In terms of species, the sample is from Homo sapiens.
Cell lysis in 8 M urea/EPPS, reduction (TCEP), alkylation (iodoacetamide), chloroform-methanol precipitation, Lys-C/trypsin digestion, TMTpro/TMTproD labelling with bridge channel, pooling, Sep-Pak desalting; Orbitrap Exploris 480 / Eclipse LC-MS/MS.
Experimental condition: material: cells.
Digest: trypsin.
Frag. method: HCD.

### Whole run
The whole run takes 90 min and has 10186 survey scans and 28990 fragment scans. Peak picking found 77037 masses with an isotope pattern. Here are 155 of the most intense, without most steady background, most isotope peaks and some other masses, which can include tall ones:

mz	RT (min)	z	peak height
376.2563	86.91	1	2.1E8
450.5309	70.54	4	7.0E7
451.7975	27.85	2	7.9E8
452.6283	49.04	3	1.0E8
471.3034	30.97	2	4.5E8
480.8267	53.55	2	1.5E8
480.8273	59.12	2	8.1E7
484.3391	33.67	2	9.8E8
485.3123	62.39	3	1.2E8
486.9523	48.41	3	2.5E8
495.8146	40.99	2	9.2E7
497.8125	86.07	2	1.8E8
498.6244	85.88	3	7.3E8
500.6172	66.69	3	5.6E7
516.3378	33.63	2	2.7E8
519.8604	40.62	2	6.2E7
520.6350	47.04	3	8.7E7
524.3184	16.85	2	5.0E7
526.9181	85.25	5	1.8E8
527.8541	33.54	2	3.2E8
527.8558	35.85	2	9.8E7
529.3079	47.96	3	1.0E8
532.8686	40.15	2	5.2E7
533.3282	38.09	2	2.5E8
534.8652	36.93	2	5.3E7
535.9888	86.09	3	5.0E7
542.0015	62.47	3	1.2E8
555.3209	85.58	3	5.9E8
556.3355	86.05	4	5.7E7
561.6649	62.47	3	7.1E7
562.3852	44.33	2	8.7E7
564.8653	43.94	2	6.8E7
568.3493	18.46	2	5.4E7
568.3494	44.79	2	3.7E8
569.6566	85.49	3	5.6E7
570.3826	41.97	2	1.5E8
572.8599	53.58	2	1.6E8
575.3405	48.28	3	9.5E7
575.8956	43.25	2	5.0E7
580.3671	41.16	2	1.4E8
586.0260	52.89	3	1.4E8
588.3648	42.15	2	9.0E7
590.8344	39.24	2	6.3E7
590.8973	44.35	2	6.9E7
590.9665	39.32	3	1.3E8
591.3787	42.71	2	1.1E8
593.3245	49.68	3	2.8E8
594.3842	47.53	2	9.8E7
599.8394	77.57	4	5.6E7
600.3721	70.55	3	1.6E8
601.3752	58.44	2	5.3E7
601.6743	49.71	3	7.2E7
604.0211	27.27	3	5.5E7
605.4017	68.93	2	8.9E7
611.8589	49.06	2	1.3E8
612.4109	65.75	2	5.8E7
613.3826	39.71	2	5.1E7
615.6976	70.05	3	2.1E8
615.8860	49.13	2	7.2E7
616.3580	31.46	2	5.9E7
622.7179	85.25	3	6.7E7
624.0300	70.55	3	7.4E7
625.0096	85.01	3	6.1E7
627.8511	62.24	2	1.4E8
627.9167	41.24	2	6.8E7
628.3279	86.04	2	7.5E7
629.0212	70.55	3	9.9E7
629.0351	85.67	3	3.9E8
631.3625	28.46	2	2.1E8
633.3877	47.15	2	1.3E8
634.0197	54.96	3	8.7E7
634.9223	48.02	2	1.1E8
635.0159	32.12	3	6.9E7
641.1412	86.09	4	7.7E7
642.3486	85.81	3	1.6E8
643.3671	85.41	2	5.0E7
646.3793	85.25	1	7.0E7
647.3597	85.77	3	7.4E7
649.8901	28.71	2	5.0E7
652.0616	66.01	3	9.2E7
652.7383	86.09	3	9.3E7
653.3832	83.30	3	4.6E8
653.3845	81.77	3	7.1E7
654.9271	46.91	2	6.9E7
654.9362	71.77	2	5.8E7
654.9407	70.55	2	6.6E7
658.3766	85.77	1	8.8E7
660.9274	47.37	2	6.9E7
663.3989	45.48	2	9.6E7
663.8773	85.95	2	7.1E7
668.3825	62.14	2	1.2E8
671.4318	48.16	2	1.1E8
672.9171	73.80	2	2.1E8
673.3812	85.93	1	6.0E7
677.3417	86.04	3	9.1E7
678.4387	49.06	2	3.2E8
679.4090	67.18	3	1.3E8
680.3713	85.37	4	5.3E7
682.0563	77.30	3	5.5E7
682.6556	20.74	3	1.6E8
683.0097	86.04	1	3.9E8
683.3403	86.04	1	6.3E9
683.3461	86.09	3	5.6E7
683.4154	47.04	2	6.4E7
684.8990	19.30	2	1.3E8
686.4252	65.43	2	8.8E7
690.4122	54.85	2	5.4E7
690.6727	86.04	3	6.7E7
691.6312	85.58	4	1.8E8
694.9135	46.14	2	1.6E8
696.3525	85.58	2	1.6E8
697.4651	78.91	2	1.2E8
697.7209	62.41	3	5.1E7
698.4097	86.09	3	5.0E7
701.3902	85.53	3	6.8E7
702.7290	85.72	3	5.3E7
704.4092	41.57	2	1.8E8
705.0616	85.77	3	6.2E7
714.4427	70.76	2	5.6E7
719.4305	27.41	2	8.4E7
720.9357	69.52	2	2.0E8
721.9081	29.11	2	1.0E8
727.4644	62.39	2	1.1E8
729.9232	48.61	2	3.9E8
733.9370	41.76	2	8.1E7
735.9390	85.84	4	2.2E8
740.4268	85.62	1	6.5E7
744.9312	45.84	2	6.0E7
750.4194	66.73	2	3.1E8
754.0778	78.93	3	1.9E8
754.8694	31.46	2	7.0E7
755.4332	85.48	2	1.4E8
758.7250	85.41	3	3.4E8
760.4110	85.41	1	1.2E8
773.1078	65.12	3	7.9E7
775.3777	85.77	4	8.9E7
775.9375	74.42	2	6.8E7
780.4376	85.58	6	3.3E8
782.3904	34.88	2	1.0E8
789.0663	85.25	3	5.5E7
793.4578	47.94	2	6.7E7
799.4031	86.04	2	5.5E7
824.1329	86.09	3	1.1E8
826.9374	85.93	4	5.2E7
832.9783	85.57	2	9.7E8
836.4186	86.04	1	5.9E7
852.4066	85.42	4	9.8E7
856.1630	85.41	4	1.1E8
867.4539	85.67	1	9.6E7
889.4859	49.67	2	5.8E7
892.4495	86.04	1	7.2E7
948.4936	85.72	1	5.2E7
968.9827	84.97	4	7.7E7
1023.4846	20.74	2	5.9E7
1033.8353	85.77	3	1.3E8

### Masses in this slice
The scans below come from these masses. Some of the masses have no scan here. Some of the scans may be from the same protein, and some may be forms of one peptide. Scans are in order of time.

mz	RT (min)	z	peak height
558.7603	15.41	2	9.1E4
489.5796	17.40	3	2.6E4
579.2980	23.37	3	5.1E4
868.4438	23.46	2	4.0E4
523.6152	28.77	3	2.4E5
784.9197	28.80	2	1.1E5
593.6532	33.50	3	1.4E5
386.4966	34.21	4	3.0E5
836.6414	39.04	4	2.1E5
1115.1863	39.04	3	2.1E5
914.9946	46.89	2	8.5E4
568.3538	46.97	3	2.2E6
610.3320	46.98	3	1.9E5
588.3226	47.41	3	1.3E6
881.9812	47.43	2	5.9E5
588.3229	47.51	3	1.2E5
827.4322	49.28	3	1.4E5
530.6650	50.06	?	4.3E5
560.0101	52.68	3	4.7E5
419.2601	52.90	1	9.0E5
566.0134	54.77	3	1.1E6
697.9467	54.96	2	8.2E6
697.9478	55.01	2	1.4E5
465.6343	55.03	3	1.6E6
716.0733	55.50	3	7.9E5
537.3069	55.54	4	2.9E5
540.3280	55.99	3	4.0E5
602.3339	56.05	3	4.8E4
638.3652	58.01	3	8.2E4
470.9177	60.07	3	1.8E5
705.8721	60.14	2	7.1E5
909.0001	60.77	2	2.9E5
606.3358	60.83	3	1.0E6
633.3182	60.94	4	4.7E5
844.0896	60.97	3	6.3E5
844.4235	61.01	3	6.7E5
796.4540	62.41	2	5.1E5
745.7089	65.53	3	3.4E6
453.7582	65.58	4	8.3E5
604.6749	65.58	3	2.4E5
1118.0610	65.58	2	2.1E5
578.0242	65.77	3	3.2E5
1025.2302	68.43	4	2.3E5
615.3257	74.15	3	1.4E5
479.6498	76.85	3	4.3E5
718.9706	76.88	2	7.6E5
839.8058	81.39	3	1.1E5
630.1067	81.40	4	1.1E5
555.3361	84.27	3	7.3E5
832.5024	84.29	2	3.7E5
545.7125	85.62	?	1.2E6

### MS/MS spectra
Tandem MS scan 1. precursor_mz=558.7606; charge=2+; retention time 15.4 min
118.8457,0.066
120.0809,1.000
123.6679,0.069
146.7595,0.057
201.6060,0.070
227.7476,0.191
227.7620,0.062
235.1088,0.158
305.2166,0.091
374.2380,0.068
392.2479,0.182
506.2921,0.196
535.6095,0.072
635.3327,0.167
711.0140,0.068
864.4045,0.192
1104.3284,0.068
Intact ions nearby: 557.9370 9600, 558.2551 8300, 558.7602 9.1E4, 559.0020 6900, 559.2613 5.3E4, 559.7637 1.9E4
Peak identities: {"b1": 392.2479, "b2": 506.2921, "b3": 635.3327, "b5": 864.4045, "y2-H2O": 235.1088, "imm(F)": 120.0809, "cleaved tag": 305.2166}
Peptide call: [TMTpro]-SNENDFS - 90%
Source protein: THUMP domain-containing protein 1 (THUMPD1, Q9NXG2)

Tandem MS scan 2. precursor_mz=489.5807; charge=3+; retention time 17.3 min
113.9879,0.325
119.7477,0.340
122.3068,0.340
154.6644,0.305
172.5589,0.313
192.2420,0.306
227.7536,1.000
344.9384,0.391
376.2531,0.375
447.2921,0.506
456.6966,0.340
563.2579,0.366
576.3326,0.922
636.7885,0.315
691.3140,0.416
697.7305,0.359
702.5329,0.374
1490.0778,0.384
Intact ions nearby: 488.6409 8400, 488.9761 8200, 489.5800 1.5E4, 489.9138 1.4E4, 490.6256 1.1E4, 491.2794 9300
Peak identities: {"y4": 563.2579, "y5": 691.3140, "b1": 376.2531, "b2": 447.2921, "b3": 576.3326}
Peptide call: [TMTpro]-AAEAEQEMQR - 99%
Source protein: Merlin (NF2, P35240)

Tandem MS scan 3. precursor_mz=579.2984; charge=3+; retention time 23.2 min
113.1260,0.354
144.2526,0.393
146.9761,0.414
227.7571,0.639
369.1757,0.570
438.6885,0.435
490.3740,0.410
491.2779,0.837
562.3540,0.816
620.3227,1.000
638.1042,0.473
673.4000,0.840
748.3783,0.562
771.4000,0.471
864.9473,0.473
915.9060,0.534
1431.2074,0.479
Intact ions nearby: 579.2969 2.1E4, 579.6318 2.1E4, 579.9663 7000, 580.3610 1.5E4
Peak identities: {"y7": 673.4000, "b2": 491.2779, "b3": 620.3227, "b4": 748.3783}
Peptide call: [TMTpro]-DAEQEGEGGGIITR - 90%
Source protein: Isoform 3 of Ligand-dependent corepressor (LCOR, Q96JN0-3)

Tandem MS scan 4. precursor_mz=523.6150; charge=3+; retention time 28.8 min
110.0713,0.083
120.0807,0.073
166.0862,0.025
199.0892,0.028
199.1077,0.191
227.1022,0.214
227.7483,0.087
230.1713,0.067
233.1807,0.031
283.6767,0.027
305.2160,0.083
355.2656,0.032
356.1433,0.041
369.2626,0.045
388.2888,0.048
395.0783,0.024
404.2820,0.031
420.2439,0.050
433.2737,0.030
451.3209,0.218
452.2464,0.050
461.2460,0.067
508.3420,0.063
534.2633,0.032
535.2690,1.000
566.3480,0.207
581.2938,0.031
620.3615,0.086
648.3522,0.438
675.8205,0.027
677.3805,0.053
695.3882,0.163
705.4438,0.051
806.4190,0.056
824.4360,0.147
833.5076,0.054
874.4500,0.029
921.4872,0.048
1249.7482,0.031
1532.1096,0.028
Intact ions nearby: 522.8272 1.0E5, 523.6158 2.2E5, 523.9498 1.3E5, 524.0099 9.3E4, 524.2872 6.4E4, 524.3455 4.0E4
Peak identities: {"y1": 451.3209, "y2": 566.3480, "y2++": 283.6767, "y3": 695.3882, "y4": 824.4360, "y5": 921.4872, "y5++": 461.2460, "b1": 420.2439, "b2": 535.2690, "b3": 648.3522, "b5": 874.4500, "y3-H2O": 677.3805, "y4-H2O": 806.4190, "y5-H2O++": 452.2464, "a3": 620.3615, "internal PE-CO": 199.1077, "internal PE": 227.1022, "internal PEE": 356.1433, "cleaved tag": 305.2160}
Peptide call: [TMTpro]-DDIPEEDK[TMTpro] - 99%
Source protein: Protein FRG1 (FRG1, Q14331)

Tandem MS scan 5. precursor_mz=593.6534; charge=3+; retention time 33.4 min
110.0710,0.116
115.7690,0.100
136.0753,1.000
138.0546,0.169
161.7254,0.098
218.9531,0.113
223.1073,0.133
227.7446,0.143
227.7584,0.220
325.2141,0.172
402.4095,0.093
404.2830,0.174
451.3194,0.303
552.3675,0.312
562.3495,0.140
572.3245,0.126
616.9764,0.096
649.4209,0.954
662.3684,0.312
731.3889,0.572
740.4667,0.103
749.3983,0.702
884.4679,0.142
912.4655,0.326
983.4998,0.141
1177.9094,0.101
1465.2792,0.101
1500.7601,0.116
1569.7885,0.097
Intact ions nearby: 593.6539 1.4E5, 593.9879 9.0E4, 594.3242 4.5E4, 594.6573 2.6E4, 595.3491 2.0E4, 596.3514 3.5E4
Peak identities: {"y1": 451.3194, "y2": 552.3675, "y3": 649.4209, "y3++": 325.2141, "b1": 404.2830, "b3": 662.3684, "b4": 749.3983, "b5": 912.4655, "b6": 983.4998, "b4-H2O": 731.3889, "a5": 884.4679, "p-CH4SO+++": 572.3245, "imm(Y)": 136.0753}
Peptide call: [TMTpro]-VEESYAM[Oxidation]PTK[TMTpro] - 99%
Source protein: Large ribosomal subunit protein mL48 (MRPL48, Q96GC5)

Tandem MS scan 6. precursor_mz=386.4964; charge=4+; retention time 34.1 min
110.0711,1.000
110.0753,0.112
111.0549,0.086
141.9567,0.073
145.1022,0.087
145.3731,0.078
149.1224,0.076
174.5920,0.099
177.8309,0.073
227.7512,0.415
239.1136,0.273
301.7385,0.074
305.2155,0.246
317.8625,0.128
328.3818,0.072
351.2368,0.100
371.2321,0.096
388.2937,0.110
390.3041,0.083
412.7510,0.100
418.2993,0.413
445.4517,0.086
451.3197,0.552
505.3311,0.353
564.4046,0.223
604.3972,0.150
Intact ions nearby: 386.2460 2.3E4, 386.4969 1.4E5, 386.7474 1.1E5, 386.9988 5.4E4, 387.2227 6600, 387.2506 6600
Peak identities: {"y1": 451.3197, "y2": 564.4046, "y3++": 351.2368, "b1": 418.2993, "b2": 505.3311, "b3": 604.3972, "b4++": 371.2321, "b5-H2O++": 412.7510, "a1": 390.3041, "internal HT": 239.1136, "imm(H)": 110.0711, "cleaved tag": 305.2155}
Peptide call: [TMTpro]-LSVHTHLK[TMTpro] - 99%
Source protein: WASH complex subunit 4 (WASHC4, Q2M389)

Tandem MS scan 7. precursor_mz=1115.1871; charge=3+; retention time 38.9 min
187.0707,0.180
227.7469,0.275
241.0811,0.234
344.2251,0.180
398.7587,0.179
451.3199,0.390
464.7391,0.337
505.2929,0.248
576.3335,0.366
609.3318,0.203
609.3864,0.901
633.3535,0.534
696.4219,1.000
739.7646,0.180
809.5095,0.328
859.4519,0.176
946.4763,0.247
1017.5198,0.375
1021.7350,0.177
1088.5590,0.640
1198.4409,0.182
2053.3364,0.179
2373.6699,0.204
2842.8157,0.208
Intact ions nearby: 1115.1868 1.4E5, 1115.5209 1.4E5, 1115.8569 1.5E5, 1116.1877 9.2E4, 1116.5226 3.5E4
Peak identities: {"y1": 451.3199, "y3": 609.3864, "y4": 696.4219, "y5": 809.5095, "b2": 505.2929, "b3": 576.3335, "b4": 633.3535, "b6": 859.4519, "b7": 946.4763, "b8": 1017.5198, "b9": 1088.5590, "internal EG": 187.0707}
Peptide call: [TMTpro]-AEAGPESAAGGQEEEEGEDEEELSGTK[TMTpro] - 90%
Source protein: Zinc finger CCCH-type with G patch domain-containing protein (ZGPAT, Q8N5A5)

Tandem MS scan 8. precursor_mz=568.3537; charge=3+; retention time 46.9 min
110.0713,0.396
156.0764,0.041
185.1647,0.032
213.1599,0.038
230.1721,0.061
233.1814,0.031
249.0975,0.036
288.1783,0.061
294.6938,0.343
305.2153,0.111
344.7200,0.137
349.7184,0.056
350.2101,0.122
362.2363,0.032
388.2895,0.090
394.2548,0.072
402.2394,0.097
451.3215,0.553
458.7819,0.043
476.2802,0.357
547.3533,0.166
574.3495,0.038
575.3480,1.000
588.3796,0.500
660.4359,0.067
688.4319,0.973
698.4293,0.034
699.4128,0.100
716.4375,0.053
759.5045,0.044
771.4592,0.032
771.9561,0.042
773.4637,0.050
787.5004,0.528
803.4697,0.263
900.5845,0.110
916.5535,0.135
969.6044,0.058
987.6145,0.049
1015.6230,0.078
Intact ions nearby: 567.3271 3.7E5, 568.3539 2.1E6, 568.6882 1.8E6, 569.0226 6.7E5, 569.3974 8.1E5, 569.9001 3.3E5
Peak identities: {"y1": 451.3215, "y2": 588.3796, "y2++": 294.6938, "y3": 716.4375, "y4": 803.4697, "y4++": 402.2394, "y5": 916.5535, "y5++": 458.7819, "y6": 1015.6230, "b1": 362.2363, "b2": 476.2802, "b3": 575.3480, "b4": 688.4319, "b5": 787.5004, "b6": 900.5845, "b7": 987.6145, "y3-H2O": 698.4293, "y3-NH3": 699.4128, "y3-NH3++": 350.2101, "b7-H2O": 969.6044, "a3": 547.3533, "a4": 660.4359, "a5": 759.5045, "internal VL-CO": 185.1647, "internal VL": 213.1599, "imm(H)": 110.0713, "cleaved tag": 305.2153}
Peptide call: [TMTpro]-GNVLVLSQHK[TMTpro] - 99%
Source protein: Pumilio homolog 1 (PUM1, Q14671)

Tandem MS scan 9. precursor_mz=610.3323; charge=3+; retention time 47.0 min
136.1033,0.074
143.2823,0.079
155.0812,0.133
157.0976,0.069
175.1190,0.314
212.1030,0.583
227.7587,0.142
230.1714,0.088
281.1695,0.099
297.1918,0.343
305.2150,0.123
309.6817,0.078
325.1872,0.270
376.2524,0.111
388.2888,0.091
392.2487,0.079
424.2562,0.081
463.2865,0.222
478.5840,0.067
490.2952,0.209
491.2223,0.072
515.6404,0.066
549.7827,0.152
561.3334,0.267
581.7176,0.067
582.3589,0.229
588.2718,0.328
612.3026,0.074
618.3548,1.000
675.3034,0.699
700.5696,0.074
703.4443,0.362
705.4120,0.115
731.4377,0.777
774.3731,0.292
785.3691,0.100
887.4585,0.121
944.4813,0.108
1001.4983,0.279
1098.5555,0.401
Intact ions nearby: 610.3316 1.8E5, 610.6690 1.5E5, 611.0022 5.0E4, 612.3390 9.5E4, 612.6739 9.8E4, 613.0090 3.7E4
Peak identities: {"y1": 175.1190, "y5": 491.2223, "y6": 588.2718, "y7": 675.3034, "y8": 774.3731, "y9": 887.4585, "y10": 944.4813, "y11": 1001.4983, "y12": 1098.5555, "y12++": 549.7827, "b2": 490.2952, "b3": 561.3334, "b4": 618.3548, "b5": 731.4377, "a5": 703.4443, "internal PG": 155.0812, "internal PGG": 212.1030, "internal GLPG": 325.1872, "internal PGGLV": 424.2562, "cleaved tag": 305.2150}
Peptide call: [TMTpro]-GQAGLPGGLVSPGSGDR - 99%
Source protein: Junctional cadherin 5-associated protein (JCAD, Q9P266)

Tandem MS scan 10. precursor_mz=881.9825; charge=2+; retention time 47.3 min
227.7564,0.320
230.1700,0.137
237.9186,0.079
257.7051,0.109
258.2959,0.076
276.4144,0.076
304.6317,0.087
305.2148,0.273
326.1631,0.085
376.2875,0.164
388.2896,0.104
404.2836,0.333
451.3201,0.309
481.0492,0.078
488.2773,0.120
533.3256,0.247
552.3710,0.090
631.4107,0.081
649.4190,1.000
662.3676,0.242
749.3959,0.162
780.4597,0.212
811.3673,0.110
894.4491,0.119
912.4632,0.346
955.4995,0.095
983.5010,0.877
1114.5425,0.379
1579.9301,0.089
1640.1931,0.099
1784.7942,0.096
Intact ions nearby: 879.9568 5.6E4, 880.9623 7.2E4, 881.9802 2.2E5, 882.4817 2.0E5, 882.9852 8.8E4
Compared with scan 5, this peptide measures about 15.99 Da lighter. Recurring here: that scan's b1, b3, b4, b5, b6, y1, y2 and y3.
Peak identities: {"y1": 451.3201, "y2": 552.3710, "y3": 649.4190, "y4": 780.4597, "b1": 404.2836, "b2": 533.3256, "b3": 662.3676, "b4": 749.3959, "b5": 912.4632, "b6": 983.5010, "b7": 1114.5425, "y3-H2O": 631.4107, "b5-H2O": 894.4491, "a1": 376.2875, "a6": 955.4995, "cleaved tag": 305.2148}
Peptide call: [TMTpro]-VEESYAMPTK[TMTpro] - 99%
Source protein: Large ribosomal subunit protein mL48 (MRPL48, Q96GC5)

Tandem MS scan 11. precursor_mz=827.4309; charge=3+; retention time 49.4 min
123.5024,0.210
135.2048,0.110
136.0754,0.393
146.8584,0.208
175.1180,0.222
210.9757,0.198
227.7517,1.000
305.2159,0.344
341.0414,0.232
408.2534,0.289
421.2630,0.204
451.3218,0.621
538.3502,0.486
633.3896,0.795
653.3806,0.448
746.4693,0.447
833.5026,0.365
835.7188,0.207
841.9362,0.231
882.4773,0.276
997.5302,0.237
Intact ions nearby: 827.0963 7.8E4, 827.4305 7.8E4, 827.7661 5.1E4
Peak identities: {"y1": 451.3218, "y2": 538.3502, "y3": 653.3806, "y5": 882.4773, "b3": 633.3896, "b4": 746.4693, "b5": 833.5026, "imm(Y)": 136.0754, "cleaved tag": 305.2159}
Peptide call: [TMTpro]-LSQISAGETEYNTQDSK[TMTpro] isolated at M+1 - 80%; or [TMTpro]-LSQISAGETEYN[Deamidated]TQDSK[TMTpro] - 5%
Source protein: Neurobeachin-like protein 1 (NBEAL1, Q6ZS30)

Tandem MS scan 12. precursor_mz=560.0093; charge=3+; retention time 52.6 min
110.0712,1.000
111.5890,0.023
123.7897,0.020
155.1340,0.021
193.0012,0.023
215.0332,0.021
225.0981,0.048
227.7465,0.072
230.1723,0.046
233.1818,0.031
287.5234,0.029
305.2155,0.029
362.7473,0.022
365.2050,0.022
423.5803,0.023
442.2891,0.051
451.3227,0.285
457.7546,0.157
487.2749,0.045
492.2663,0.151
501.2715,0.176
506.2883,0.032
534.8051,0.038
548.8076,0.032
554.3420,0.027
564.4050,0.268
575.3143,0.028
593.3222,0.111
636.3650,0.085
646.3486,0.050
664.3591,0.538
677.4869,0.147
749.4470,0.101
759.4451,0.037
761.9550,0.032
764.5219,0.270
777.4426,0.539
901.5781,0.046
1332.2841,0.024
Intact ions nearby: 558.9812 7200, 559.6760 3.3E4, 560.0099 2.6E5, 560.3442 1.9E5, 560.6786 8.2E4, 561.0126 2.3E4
Peak identities: {"y1": 451.3227, "y2": 564.4050, "y3": 677.4869, "y4": 764.5219, "y5": 901.5781, "b2": 506.2883, "b3": 593.3222, "b4": 664.3591, "b5": 777.4426, "b6++": 457.7546, "b7++": 501.2715, "y5-H2O++": 442.2891, "b3-H2O": 575.3143, "b4-H2O": 646.3486, "b7-H2O++": 492.2663, "b8-H2O++": 548.8076, "a4": 636.3650, "a5": 749.4470, "internal HS": 225.0981, "imm(H)": 110.0712, "cleaved tag": 305.2155}
Peptide call: [TMTpro]-NSSALHSLLK[TMTpro] - 99%
Source protein: Protein virilizer homolog (VIRMA, Q69YN4)

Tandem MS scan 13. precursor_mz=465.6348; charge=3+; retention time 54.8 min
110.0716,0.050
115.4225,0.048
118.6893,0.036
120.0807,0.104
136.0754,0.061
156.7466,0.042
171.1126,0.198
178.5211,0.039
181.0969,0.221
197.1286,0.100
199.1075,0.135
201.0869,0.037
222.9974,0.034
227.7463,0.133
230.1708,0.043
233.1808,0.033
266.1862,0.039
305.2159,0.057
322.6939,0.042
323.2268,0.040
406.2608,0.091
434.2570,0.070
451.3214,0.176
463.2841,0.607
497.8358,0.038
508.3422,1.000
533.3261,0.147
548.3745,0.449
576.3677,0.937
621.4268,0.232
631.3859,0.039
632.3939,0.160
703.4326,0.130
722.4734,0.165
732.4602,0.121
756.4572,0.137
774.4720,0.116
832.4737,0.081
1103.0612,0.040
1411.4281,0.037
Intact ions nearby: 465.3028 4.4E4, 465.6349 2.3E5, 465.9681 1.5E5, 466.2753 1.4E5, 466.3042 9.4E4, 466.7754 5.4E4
Peak identities: {"y1": 451.3214, "y2": 508.3422, "y3": 621.4268, "y4": 722.4734, "b1": 406.2608, "b2": 463.2841, "b3": 576.3677, "b5": 774.4720, "b5-H2O": 756.4572, "a3": 548.3745, "internal GI": 171.1126, "internal PT-H2O": 181.0969, "internal PT": 199.1075, "cleaved tag": 305.2159}
Peptide call: [TMTpro]-TGIPTLGK[TMTpro] - 99%
Source protein: Bifunctional methylenetetrahydrofolate dehydrogenase/cyclohydrolase, mitochondrial (MTHFD2, P13995)

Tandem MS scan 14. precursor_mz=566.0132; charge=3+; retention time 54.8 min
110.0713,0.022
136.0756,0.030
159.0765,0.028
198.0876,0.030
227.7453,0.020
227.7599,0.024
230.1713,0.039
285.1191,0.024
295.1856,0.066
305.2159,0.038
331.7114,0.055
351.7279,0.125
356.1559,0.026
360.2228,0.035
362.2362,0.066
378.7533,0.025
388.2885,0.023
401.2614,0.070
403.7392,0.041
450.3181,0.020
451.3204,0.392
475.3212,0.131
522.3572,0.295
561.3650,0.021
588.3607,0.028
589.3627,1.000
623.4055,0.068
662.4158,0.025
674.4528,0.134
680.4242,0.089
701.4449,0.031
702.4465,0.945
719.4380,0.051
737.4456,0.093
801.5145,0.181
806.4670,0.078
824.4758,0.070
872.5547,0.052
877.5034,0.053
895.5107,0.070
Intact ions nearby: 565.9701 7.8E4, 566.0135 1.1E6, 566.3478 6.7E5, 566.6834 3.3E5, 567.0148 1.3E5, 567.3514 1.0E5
Peak identities: {"y1": 451.3204, "b2": 589.3627, "b2++": 295.1856, "b3": 702.4465, "b3++": 351.7279, "b4": 801.5145, "b4++": 401.2614, "a2": 561.3650, "a3": 674.4528}
Peptide call: [TMTpro]-RQIVDLDTK[TMTpro] - 65%
Source protein: p53 and DNA damage-regulated protein 1 (PDRG1, Q9NUG6), if the peptide is right

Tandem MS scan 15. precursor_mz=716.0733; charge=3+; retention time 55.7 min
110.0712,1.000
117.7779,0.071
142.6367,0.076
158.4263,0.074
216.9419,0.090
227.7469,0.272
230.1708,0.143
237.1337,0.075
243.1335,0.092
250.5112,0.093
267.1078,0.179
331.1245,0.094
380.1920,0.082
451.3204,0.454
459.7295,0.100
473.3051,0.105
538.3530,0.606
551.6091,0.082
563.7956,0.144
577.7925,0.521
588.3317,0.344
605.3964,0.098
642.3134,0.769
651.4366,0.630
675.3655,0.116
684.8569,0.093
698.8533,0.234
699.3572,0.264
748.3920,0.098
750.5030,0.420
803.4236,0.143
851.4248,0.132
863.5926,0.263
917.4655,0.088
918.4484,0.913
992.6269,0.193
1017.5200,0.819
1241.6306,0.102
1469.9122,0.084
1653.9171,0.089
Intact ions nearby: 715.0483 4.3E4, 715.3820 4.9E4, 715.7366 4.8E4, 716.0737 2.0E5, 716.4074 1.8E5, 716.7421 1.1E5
Peak identities: {"y1": 451.3204, "y2": 538.3530, "y3": 651.4366, "y4": 750.5030, "y5": 863.5926, "y6": 992.6269, "b2": 473.3051, "b3": 588.3317, "b4": 675.3655, "b5": 803.4236, "b6": 918.4484, "b7": 1017.5200, "b8++": 577.7925, "b9++": 642.3134, "b10++": 698.8533, "b11++": 748.3920, "internal VH": 237.1337, "internal EL": 243.1335, "internal HE": 267.1078, "internal DSQ": 331.1245, "internal HEL": 380.1920, "imm(H)": 110.0712, "b10++ isotope": 699.3572}
Peptide call: [TMTpro]-PADSQDVHELVLSK[TMTpro] - 99%
Source protein: Structural maintenance of chromosomes flexible hinge domain-containing protein 1 (SMCHD1, A6NHR9)

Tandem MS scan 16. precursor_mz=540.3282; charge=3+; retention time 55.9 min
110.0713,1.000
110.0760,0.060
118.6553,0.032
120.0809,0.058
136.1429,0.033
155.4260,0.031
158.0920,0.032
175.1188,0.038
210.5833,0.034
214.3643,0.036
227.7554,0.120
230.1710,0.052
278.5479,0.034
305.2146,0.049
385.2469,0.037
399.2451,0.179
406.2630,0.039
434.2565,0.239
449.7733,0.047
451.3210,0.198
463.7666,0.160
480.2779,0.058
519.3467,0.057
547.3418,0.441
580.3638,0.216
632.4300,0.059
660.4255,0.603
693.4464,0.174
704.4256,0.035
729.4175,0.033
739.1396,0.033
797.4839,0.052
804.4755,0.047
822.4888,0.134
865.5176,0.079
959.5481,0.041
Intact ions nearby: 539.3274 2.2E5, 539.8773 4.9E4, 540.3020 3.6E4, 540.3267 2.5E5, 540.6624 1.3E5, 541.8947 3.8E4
Peak identities: {"y1": 451.3210, "y2": 580.3638, "y3": 693.4464, "y4": 822.4888, "y5": 959.5481, "y5++": 480.2779, "b1": 434.2565, "b2": 547.3418, "b3": 660.4255, "b4": 797.4839, "b4++": 399.2451, "b5++": 463.7666, "y4-H2O": 804.4755, "a1": 406.2630, "a2": 519.3467, "a3": 632.4300, "imm(H)": 110.0713, "cleaved tag": 305.2146}
Peptide call: [TMTpro]-EIIHELEK[TMTpro] - 99%
Source protein: BAR/IMD domain-containing adapter protein 2-like 1 (BAIAP2L1, Q9UHR4)

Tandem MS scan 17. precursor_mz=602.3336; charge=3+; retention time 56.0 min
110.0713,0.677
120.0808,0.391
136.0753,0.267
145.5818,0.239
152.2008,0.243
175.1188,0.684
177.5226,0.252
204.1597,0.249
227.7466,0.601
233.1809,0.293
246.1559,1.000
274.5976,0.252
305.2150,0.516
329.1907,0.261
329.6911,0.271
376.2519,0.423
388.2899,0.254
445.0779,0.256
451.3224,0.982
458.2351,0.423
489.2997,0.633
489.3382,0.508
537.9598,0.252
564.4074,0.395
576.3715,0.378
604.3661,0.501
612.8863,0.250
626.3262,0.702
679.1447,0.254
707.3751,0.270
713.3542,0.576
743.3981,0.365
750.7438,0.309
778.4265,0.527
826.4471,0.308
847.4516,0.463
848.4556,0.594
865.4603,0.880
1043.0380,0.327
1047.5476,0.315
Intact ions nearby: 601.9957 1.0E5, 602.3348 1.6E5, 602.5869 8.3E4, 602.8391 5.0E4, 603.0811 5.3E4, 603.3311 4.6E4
Peak identities: {"y1": 175.1188, "y2": 246.1559, "y4": 458.2351, "y6": 626.3262, "y7": 713.3542, "y8": 826.4471, "b1": 376.2519, "b2": 489.3382, "b3": 576.3715, "b5": 778.4265, "b6": 865.4603, "b6-H2O": 847.4516, "cleaved tag": 305.2150, "b6-H2O isotope": 848.4556}
Peptide call: [TMTpro]-ALSSDSILSPAPDAR isolated at M+1 - 99%
Source protein: Mitotic interactor and substrate of PLK1 (MISP, Q8IVT2)

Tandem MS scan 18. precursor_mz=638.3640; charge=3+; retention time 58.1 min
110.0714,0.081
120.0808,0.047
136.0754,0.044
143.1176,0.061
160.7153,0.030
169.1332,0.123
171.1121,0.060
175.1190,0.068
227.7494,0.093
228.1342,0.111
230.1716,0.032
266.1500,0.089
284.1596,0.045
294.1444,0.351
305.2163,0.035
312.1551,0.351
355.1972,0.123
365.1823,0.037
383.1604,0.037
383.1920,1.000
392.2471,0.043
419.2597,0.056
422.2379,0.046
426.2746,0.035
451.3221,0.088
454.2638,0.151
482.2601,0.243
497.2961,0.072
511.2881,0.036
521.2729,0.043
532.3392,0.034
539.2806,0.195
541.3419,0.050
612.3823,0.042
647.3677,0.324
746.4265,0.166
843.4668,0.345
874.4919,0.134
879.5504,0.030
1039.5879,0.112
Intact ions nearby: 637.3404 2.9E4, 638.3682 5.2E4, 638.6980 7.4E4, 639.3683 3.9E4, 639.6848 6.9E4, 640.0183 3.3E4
Peak identities: {"y1": 175.1190, "y9": 843.4668, "y9++": 422.2379, "y11": 1039.5879, "b1": 419.2597, "b2": 532.3392, "b3": 647.3677, "b4": 746.4265, "b5": 874.4919, "y11-H2O++": 511.2881, "cleaved tag": 305.2163}
Peptide call: [TMTpro]-NLDVQPVPGSGSALVR - 90%
Source protein: HMG domain-containing protein 3 (HMGXB3, Q12766)

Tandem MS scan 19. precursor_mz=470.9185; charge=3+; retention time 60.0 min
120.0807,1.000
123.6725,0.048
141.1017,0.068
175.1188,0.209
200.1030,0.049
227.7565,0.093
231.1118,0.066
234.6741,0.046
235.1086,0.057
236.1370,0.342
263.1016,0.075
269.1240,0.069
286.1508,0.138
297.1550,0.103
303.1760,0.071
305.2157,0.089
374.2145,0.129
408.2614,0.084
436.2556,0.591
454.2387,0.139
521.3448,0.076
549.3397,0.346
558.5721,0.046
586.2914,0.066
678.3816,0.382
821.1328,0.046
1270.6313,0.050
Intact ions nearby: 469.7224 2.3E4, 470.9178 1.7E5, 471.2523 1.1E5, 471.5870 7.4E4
Peak identities: {"y1": 175.1188, "y2": 303.1760, "y3": 374.2145, "y4++": 236.1370, "y5": 586.2914, "b1": 436.2556, "b2": 549.3397, "b3": 678.3816, "y2-NH3": 286.1508, "y4-NH3": 454.2387, "a1": 408.2614, "a2": 521.3448, "internal AQ": 200.1030, "internal FD-CO": 235.1086, "internal FD": 263.1016, "internal PAQ": 297.1550, "imm(F)": 120.0807, "cleaved tag": 305.2157}
Peptide call: [TMTpro]-MLEFDPAQR - 99%
Source protein: Dual specificity protein kinase CLK3 (CLK3, P49761)

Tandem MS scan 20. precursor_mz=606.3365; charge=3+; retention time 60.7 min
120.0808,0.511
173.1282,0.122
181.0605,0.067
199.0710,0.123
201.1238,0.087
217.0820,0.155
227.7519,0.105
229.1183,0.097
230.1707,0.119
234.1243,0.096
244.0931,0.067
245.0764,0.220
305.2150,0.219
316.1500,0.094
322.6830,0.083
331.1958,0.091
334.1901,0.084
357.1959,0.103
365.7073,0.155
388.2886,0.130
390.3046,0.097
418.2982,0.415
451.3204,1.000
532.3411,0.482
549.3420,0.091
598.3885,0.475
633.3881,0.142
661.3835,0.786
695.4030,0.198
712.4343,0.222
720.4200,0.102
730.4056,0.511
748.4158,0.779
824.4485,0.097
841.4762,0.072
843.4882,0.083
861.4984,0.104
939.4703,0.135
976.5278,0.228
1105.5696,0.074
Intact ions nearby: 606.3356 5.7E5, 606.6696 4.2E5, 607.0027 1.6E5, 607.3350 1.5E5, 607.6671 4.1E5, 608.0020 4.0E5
Peak identities: {"y1": 451.3204, "y2": 598.3885, "y3": 712.4343, "y4": 841.4762, "b1": 418.2982, "b2": 532.3411, "b3": 661.3835, "b4": 748.4158, "b5": 861.4984, "b6": 976.5278, "b7": 1105.5696, "y3-NH3": 695.4030, "y4-NH3": 824.4485, "y5-NH3": 939.4703, "b4-H2O": 730.4056, "b5-H2O": 843.4882, "a1": 390.3046, "a3": 633.3881, "a4": 720.4200, "internal SL-CO": 173.1282, "internal ES-H2O": 199.0710, "internal SL": 201.1238, "internal ES": 217.0820, "internal LD": 229.1183, "internal NE": 244.0931, "internal DE": 245.0764, "internal SLD": 316.1500, "imm(F)": 120.0808, "cleaved tag": 305.2150}
Peptide call: [TMTpro]-LNESLDENFK[TMTpro] - 99%
Source protein: BAR/IMD domain-containing adapter protein 2-like 1 (BAIAP2L1, Q9UHR4)

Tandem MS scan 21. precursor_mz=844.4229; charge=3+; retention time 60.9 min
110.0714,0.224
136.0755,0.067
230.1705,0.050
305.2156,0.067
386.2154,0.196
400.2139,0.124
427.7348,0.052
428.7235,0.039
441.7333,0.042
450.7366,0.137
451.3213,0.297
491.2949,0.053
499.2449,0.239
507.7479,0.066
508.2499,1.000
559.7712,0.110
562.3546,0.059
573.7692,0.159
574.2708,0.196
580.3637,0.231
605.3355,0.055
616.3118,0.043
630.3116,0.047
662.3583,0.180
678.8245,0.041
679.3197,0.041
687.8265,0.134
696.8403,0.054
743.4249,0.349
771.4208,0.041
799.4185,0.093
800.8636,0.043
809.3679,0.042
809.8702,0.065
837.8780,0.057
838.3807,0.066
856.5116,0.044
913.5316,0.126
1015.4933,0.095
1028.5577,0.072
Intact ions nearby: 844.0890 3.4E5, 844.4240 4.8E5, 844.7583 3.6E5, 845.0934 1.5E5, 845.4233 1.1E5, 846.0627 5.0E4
Peak identities: {"y1": 451.3213, "y2": 580.3637, "y3": 743.4249, "y4": 856.5116, "y5": 913.5316, "y6": 1028.5577, "b1": 491.2949, "b2": 605.3355, "b3": 662.3583, "b4": 799.4185, "b4++": 400.2139, "b5++": 450.7366, "b6": 1015.4933, "b6++": 508.2499, "b7++": 573.7692, "b8++": 630.3116, "b9++": 687.8265, "b11++": 809.3679, "b12++": 837.8780, "y2-H2O": 562.3546, "b5-H2O++": 441.7333, "b6-H2O++": 499.2449, "b9-H2O++": 678.8245, "a4": 771.4208, "imm(H)": 110.0714, "imm(Y)": 136.0755, "cleaved tag": 305.2156, "b7++ isotope": 574.2708, "b11++ isotope": 809.8702, "b12++ isotope": 838.3807}
Peptide call: [TMTpro]-WNGHTDMIDQDGLYEK[TMTpro] isolated at M+1 - 99%
Source protein: Prenylcysteine oxidase 1 (PCYOX1, Q9UHG3)

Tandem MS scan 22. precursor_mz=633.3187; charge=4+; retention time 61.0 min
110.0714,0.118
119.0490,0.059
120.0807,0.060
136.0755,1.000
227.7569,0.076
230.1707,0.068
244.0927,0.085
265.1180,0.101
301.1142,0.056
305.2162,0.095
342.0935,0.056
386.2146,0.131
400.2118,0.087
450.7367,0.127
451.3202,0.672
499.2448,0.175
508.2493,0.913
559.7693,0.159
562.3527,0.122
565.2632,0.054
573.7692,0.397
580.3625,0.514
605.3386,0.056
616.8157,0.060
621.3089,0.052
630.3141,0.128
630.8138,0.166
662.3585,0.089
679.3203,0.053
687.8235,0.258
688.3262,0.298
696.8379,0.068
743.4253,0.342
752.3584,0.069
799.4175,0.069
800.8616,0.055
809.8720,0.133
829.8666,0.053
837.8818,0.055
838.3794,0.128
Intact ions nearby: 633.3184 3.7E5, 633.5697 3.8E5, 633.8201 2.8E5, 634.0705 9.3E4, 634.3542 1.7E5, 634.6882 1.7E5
Peak identities: {"y1": 451.3202, "y2": 580.3625, "y3": 743.4253, "b2": 605.3386, "b3": 662.3585, "b4": 799.4175, "b4++": 400.2118, "b5++": 450.7367, "b6++": 508.2493, "b7++": 573.7692, "b8++": 630.3141, "b9++": 687.8235, "b12++": 837.8818, "y2-H2O": 562.3527, "b6-H2O++": 499.2448, "b8-H2O++": 621.3089, "b11-NH3++": 800.8616, "internal DQ": 244.0927, "internal QDG": 301.1142, "imm(H)": 110.0714, "imm(Y)": 136.0755, "cleaved tag": 305.2162, "b8++ isotope": 630.8138, "b9++ isotope": 688.3262}
Peptide call: [TMTpro]-WNGHTDMIDQDGLYEK[TMTpro] - 99%
Source protein: Prenylcysteine oxidase 1 (PCYOX1, Q9UHG3)

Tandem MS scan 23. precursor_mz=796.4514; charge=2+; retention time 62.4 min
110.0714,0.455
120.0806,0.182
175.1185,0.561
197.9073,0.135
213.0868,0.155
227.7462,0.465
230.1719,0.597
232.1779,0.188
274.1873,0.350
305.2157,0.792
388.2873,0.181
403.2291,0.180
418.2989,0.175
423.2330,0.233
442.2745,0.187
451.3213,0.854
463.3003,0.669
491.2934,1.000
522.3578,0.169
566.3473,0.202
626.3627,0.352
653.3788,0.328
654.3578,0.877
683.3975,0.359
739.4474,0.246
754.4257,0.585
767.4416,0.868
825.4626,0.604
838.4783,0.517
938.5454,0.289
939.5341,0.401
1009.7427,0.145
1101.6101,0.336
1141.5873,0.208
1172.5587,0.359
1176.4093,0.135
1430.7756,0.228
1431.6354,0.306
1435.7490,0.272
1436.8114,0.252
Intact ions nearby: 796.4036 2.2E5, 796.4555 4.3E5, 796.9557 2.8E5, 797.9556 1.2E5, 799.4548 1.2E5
Peak identities: {"y1": 451.3213, "y2": 566.3473, "y3": 653.3788, "y4": 754.4257, "y5": 825.4626, "y6": 938.5454, "y7": 1101.6101, "b1": 491.2934, "b2": 654.3578, "b3": 767.4416, "b4": 838.4783, "b5": 939.5341, "b7": 1141.5873, "a1": 463.3003, "a2": 626.3627, "a3": 739.4474, "cleaved tag": 305.2157}
Peptide call: [TMTpro]-WYLATSDK[TMTpro] - 99%
Source protein: AP-1 complex subunit sigma-1A (AP1S1, P61966)

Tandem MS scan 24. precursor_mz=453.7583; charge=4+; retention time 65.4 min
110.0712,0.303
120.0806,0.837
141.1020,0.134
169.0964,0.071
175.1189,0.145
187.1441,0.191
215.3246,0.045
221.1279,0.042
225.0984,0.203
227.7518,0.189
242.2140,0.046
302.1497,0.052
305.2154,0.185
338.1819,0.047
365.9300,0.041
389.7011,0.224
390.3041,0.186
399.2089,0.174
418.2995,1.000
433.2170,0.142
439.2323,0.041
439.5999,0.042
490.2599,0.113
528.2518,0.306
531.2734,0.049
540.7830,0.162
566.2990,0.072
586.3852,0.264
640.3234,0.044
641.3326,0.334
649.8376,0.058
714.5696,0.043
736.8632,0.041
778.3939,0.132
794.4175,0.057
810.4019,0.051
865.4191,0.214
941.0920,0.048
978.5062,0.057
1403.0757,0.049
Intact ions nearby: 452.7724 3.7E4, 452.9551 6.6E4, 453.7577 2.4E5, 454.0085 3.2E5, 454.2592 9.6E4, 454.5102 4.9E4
Peak identities: {"y1": 175.1189, "y3": 399.2089, "y4": 528.2518, "y5": 641.3326, "y6": 778.3939, "y6++": 389.7011, "y7": 865.4191, "y7++": 433.2170, "y8": 978.5062, "b1": 418.2995, "b3": 586.3852, "y9-H2O++": 531.2734, "y11-H2O++": 640.3234, "a1": 390.3041, "internal PA-CO": 141.1020, "internal PA": 169.0964, "internal SH": 225.0984, "internal LSH": 338.1819, "internal TLSH": 439.2323, "imm(H)": 110.0712, "imm(F)": 120.0806, "cleaved tag": 305.2154}
Peptide call: [TMTpro]-LPAFTLSHLESHR - 99%
Source protein: BOS complex subunit NCLN (NCLN, Q969V3)

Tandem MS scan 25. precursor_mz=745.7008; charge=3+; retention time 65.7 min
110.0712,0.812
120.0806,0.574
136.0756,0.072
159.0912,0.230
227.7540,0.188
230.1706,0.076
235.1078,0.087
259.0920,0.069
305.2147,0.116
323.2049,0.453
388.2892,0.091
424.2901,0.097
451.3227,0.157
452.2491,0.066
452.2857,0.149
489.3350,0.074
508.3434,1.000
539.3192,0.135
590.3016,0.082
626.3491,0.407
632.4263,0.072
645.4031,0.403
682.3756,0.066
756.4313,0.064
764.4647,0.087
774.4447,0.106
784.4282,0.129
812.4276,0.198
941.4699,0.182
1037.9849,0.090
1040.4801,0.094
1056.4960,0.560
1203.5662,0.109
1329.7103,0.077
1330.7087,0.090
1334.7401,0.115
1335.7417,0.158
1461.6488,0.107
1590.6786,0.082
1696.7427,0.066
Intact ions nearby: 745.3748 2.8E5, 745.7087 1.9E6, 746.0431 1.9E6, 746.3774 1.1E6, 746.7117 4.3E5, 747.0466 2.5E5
Peak identities: {"y1": 451.3227, "y2": 508.3434, "y3": 645.4031, "y3++": 323.2049, "y4": 774.4447, "y5++": 452.2491, "y7++": 590.3016, "b1": 452.2857, "b2": 539.3192, "b3": 626.3491, "b4": 812.4276, "b5": 941.4699, "b6": 1056.4960, "b7": 1203.5662, "b9": 1461.6488, "b10": 1590.6786, "y4-H2O": 756.4313, "a1": 424.2901, "a4": 784.4282, "internal EE": 259.0920, "imm(H)": 110.0712, "imm(F)": 120.0806, "imm(W)": 159.0912, "cleaved tag": 305.2147}
Peptide call: [TMTpro]-FSSWEDFEEEHGK[TMTpro] - 99%
Source protein: Chromodomain-helicase-DNA-binding protein 1 (CHD1, O14646)

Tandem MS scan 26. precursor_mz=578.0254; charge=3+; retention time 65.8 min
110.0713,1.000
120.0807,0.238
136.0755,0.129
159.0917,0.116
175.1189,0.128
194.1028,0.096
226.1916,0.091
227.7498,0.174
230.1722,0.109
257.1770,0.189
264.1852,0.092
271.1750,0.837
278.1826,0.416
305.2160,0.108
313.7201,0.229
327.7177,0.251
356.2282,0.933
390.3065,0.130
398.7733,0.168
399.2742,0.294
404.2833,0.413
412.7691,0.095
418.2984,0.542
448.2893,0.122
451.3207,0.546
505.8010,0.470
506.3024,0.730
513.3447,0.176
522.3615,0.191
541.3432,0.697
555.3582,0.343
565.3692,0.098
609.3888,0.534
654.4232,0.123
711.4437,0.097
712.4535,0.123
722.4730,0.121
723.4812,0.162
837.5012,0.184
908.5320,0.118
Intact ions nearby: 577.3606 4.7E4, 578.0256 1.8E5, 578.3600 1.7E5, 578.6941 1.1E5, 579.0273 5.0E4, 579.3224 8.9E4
Peak identities: {"y1": 451.3207, "y2": 522.3615, "y3": 609.3888, "y4": 722.4730, "y5": 837.5012, "y6": 908.5320, "b1": 404.2833, "b2": 541.3432, "b2++": 271.1750, "b3": 654.4232, "b3++": 327.7177, "b4": 711.4437, "b4++": 356.2282, "b5++": 412.7691, "b6++": 448.2893, "b7++": 505.8010, "a2": 513.3447, "imm(H)": 110.0713, "cleaved tag": 305.2160}
Peptide call: [TMTpro]-VHLGIADLSAK[TMTpro] - 99%
Source protein: EEIG family member 2 (EEIG2, Q5T8I3)

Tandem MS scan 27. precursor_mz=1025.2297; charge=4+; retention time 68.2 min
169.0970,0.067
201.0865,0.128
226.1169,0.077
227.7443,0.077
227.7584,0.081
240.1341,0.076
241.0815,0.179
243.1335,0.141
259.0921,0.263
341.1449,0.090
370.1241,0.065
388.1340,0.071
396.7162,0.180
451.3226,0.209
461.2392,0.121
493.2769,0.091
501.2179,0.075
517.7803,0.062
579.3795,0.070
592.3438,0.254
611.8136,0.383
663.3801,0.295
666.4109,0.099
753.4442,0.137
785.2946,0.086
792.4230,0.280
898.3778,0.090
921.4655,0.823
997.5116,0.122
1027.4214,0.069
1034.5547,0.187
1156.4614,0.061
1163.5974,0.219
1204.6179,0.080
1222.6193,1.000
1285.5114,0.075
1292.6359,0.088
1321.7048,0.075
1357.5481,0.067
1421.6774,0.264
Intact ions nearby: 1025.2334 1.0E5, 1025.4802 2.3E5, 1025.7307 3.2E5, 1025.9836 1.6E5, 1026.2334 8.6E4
Peak identities: {"y1": 451.3226, "y2": 579.3795, "y3": 666.4109, "y4": 753.4442, "y6": 997.5116, "y8": 1222.6193, "y8++": 611.8136, "y9": 1321.7048, "b2": 493.2769, "b3": 592.3438, "b4": 663.3801, "b5": 792.4230, "b6": 921.4655, "b7": 1034.5547, "b8": 1163.5974, "b9": 1292.6359, "b10": 1421.6774, "y8-H2O": 1204.6179, "internal PA": 169.0970, "internal AE": 201.0865, "internal PQ": 226.1169, "internal PAA": 240.1341, "internal EE-H2O": 241.0815, "internal EI": 243.1335, "internal EE": 259.0921, "internal PQD": 341.1449, "internal EEE-H2O": 370.1241, "internal EEE": 388.1340, "internal EEIE": 501.2179}
Peptide call: [TMTpro]-GMVAEEIEEEPAAGDDEELEEEAVPQDESSQK[TMTpro] - 99%
Source protein: Small subunit processome component 20 homolog (UTP20, O75691)

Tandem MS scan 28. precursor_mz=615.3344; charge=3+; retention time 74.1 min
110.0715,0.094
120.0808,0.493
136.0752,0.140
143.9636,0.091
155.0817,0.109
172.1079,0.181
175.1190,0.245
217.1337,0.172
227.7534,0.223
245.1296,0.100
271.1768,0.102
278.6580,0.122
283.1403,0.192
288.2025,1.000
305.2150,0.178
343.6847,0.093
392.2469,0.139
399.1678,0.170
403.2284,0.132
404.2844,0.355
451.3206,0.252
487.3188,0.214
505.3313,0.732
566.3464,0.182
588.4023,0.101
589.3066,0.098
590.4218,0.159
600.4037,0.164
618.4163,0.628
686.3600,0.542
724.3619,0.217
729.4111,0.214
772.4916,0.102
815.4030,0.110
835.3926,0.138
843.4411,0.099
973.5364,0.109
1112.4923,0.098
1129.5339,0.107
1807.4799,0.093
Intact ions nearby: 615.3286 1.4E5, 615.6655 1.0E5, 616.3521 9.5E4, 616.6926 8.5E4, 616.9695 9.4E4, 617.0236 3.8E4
Peak identities: {"y1": 175.1190, "y2": 288.2025, "y3": 403.2284, "y4": 589.3066, "y5": 686.3600, "y5++": 343.6847, "y6": 815.4030, "y9": 1129.5339, "b1": 404.2844, "b2": 505.3313, "b3": 618.4163, "b5": 772.4916, "y2-NH3": 271.1768, "y9-NH3": 1112.4923, "b2-H2O": 487.3188, "b3-H2O": 600.4037, "a3": 590.4218, "internal PG": 155.0817, "internal PGQ": 283.1403, "internal PWD": 399.1678, "cleaved tag": 305.2150}
Peptide call: [TMTpro]-VTLPGQEEPWDIR - 99%
Source protein: Ubiquitin-related modifier 1 (URM1, Q9BTM9)

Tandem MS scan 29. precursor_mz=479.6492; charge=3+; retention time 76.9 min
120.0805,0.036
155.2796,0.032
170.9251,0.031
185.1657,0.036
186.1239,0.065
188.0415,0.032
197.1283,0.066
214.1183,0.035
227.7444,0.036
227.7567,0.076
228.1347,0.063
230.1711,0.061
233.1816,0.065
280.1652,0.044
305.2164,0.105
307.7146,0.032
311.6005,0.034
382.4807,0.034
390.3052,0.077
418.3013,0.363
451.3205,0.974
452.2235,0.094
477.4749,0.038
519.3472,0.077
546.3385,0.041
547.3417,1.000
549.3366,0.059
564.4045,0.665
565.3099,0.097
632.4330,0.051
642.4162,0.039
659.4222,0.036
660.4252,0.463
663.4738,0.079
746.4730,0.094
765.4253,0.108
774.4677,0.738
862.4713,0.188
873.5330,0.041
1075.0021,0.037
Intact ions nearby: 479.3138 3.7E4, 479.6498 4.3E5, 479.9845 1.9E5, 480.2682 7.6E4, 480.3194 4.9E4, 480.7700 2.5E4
Peak identities: {"y1": 451.3205, "y2": 564.4045, "y3": 663.4738, "b1": 418.3013, "b2": 547.3417, "b3": 660.4252, "b4": 774.4677, "b5": 873.5330, "b3-H2O": 642.4162, "a1": 390.3052, "a2": 519.3472, "a3": 632.4330, "a4": 746.4730, "internal NV-CO": 186.1239, "internal NV": 214.1183, "internal IN": 228.1347, "cleaved tag": 305.2164}
Peptide call: [TMTpro]-LEINVLK[TMTpro] - 98%
Source protein: Dual specificity protein kinase CLK3 (CLK3, P49761)

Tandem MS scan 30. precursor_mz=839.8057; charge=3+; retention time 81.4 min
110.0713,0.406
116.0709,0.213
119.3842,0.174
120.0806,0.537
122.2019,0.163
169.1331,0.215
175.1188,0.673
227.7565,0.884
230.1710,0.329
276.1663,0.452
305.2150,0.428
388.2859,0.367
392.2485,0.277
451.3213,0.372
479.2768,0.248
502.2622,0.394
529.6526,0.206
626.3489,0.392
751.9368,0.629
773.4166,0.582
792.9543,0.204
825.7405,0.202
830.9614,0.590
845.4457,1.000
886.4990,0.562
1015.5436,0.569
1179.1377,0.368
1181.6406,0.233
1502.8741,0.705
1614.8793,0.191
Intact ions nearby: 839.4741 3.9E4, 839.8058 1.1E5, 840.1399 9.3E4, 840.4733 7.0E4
Peak identities: {"y1": 175.1188, "y2": 276.1663, "y4": 502.2622, "y7": 845.4457, "y10": 1502.8741, "y10++": 751.9368, "b1": 392.2485, "b2": 479.2768, "b3": 626.3489, "b4": 773.4166, "b5": 886.4990, "b6": 1015.5436, "y11-NH3": 1614.8793, "imm(F)": 120.0806, "cleaved tag": 305.2150}
Peptide call: [TMTpro]-SSFFIEPQK[TMTpro]PVFPETR - 99%
Source protein: Chromosome alignment-maintaining phosphoprotein 1 (CHAMP1, Q96JM3)

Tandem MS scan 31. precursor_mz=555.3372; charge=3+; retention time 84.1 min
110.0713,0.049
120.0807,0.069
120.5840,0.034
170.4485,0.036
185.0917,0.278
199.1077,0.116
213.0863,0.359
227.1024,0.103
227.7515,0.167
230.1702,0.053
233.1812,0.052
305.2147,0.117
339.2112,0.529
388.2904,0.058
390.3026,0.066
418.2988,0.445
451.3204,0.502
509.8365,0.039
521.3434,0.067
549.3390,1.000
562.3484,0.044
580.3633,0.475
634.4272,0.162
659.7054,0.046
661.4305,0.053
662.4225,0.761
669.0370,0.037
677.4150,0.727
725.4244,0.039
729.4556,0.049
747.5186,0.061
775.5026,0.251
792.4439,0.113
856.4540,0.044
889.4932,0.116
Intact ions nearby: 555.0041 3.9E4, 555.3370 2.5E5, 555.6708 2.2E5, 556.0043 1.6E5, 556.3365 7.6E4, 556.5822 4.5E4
Peak identities: {"y1": 451.3204, "y2": 580.3633, "y3": 677.4150, "y3++": 339.2112, "y4": 792.4439, "y5": 889.4932, "b1": 418.2988, "b2": 549.3390, "b3": 662.4225, "b4": 775.5026, "y2-H2O": 562.3484, "a1": 390.3026, "a2": 521.3434, "a3": 634.4272, "internal PD-CO": 185.0917, "internal PE-CO": 199.1077, "internal PD": 213.0863, "internal PE": 227.1024, "cleaved tag": 305.2147}
Peptide call: [TMTpro]-LMILPDPEK[TMTpro] - 99%
Source protein: Structural maintenance of chromosomes flexible hinge domain-containing protein 1 (SMCHD1, A6NHR9)

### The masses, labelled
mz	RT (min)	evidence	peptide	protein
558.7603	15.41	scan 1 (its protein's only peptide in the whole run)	[TMTpro]-SNENDFS	THUMPD1 (rests on one peptide)
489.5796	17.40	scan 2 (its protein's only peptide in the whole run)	[TMTpro]-AAEAEQEMQR	NF2 (rests on one peptide)
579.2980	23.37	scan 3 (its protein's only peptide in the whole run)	[TMTpro]-DAEQEGEGGGIITR	LCOR (rests on one peptide)
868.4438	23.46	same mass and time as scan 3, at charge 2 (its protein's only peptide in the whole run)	[TMTpro]-DAEQEGEGGGIITR	LCOR (rests on one peptide)
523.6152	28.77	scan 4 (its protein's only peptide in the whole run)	[TMTpro]-DDIPEEDK[TMTpro]	FRG1 (rests on one peptide)
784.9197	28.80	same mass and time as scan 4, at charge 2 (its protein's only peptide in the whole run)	[TMTpro]-DDIPEEDK[TMTpro]	FRG1 (rests on one peptide)
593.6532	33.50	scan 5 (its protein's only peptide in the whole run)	[TMTpro]-VEESYAM[Oxidation]PTK[TMTpro]	MRPL48 (rests on one peptide)
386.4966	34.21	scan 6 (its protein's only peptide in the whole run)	[TMTpro]-LSVHTHLK[TMTpro]	WASHC4 (rests on one peptide)
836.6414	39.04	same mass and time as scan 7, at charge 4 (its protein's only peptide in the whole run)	[TMTpro]-AEAGPESAAGGQEEEEGEDEEELSGTK[TMTpro]	ZGPAT (rests on one peptide)
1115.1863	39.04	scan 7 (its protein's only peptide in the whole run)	[TMTpro]-AEAGPESAAGGQEEEEGEDEEELSGTK[TMTpro]	ZGPAT (rests on one peptide)
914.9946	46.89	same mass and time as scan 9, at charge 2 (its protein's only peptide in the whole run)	[TMTpro]-GQAGLPGGLVSPGSGDR	JCAD (rests on one peptide)
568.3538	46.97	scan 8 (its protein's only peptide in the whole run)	[TMTpro]-GNVLVLSQHK[TMTpro]	PUM1 (rests on one peptide)
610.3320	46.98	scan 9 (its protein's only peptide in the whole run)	[TMTpro]-GQAGLPGGLVSPGSGDR	JCAD (rests on one peptide)
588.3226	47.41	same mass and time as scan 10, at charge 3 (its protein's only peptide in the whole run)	[TMTpro]-VEESYAMPTK[TMTpro]	MRPL48 (rests on one peptide)
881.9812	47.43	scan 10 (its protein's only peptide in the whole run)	[TMTpro]-VEESYAMPTK[TMTpro]	MRPL48 (rests on one peptide)
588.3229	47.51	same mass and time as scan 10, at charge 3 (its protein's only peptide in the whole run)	[TMTpro]-VEESYAMPTK[TMTpro]	MRPL48 (rests on one peptide)
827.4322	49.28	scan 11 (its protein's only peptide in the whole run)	[TMTpro]-LSQISAGETEYNTQDSK[TMTpro] isolated at M+1 (uncertain)	NBEAL1 (rests on one peptide)
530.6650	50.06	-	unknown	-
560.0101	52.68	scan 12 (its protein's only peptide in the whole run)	[TMTpro]-NSSALHSLLK[TMTpro]	VIRMA (rests on one peptide)
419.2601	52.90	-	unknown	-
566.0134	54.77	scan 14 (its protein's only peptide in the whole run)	[TMTpro]-RQIVDLDTK[TMTpro] (uncertain)	PDRG1, if the peptide is right (rests on one peptide)
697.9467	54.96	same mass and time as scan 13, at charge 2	[TMTpro]-TGIPTLGK[TMTpro]	MTHFD2
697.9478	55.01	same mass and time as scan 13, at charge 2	[TMTpro]-TGIPTLGK[TMTpro]	MTHFD2
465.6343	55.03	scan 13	[TMTpro]-TGIPTLGK[TMTpro]	MTHFD2
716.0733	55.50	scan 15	[TMTpro]-PADSQDVHELVLSK[TMTpro]	SMCHD1
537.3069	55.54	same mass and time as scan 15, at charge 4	[TMTpro]-PADSQDVHELVLSK[TMTpro]	SMCHD1
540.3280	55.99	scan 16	[TMTpro]-EIIHELEK[TMTpro]	BAIAP2L1
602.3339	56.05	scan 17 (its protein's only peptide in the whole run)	[TMTpro]-ALSSDSILSPAPDAR isolated at M+1	MISP (rests on one peptide)
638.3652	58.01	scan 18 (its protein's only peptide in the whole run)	[TMTpro]-NLDVQPVPGSGSALVR	HMGXB3 (rests on one peptide)
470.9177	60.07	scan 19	[TMTpro]-MLEFDPAQR	CLK3
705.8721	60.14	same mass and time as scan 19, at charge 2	[TMTpro]-MLEFDPAQR	CLK3
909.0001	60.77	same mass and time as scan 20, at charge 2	[TMTpro]-LNESLDENFK[TMTpro]	BAIAP2L1
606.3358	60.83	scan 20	[TMTpro]-LNESLDENFK[TMTpro]	BAIAP2L1
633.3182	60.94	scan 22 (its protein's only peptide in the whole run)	[TMTpro]-WNGHTDMIDQDGLYEK[TMTpro]	PCYOX1 (rests on one peptide)
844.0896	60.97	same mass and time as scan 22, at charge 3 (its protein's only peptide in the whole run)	[TMTpro]-WNGHTDMIDQDGLYEK[TMTpro]	PCYOX1 (rests on one peptide)
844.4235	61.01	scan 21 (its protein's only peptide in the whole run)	[TMTpro]-WNGHTDMIDQDGLYEK[TMTpro] isolated at M+1	PCYOX1 (rests on one peptide)
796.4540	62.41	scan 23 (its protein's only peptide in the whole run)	[TMTpro]-WYLATSDK[TMTpro]	AP1S1 (rests on one peptide)
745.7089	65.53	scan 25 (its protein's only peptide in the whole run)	[TMTpro]-FSSWEDFEEEHGK[TMTpro]	CHD1 (rests on one peptide)
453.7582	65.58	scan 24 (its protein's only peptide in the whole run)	[TMTpro]-LPAFTLSHLESHR	NCLN (rests on one peptide)
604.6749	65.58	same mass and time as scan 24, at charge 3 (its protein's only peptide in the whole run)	[TMTpro]-LPAFTLSHLESHR	NCLN (rests on one peptide)
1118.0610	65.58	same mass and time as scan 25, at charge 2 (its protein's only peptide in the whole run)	[TMTpro]-FSSWEDFEEEHGK[TMTpro]	CHD1 (rests on one peptide)
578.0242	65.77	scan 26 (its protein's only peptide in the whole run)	[TMTpro]-VHLGIADLSAK[TMTpro]	EEIG2 (rests on one peptide)
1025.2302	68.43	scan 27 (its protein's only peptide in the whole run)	[TMTpro]-GMVAEEIEEEPAAGDDEELEEEAVPQDESSQK[TMTpro]	UTP20 (rests on one peptide)
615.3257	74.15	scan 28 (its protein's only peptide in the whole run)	[TMTpro]-VTLPGQEEPWDIR	URM1 (rests on one peptide)
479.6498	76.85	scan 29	[TMTpro]-LEINVLK[TMTpro]	CLK3
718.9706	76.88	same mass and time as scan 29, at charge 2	[TMTpro]-LEINVLK[TMTpro]	CLK3
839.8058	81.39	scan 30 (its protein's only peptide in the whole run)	[TMTpro]-SSFFIEPQK[TMTpro]PVFPETR	CHAMP1 (rests on one peptide)
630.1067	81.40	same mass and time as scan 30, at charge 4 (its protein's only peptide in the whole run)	[TMTpro]-SSFFIEPQK[TMTpro]PVFPETR	CHAMP1 (rests on one peptide)
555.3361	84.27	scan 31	[TMTpro]-LMILPDPEK[TMTpro]	SMCHD1
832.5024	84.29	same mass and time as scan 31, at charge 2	[TMTpro]-LMILPDPEK[TMTpro]	SMCHD1
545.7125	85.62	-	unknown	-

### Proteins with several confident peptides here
- Scans 15 and 31: 2 peptides of Structural maintenance of chromosomes flexible hinge domain-containing protein 1 (SMCHD1, A6NHR9). These scans cover residues 256-269 and 1359-1367 of its 2005 residues.
- Scans 16 and 20: 2 peptides of BAR/IMD domain-containing adapter protein 2-like 1 (BAIAP2L1, Q9UHR4). These scans cover residues 85-94 and 99-106 of its 511 residues.
- Scans 19 and 29: 2 peptides of Dual specificity protein kinase CLK3 (CLK3, P49761). These scans cover residues 200-206 and 452-460 of its 490 residues.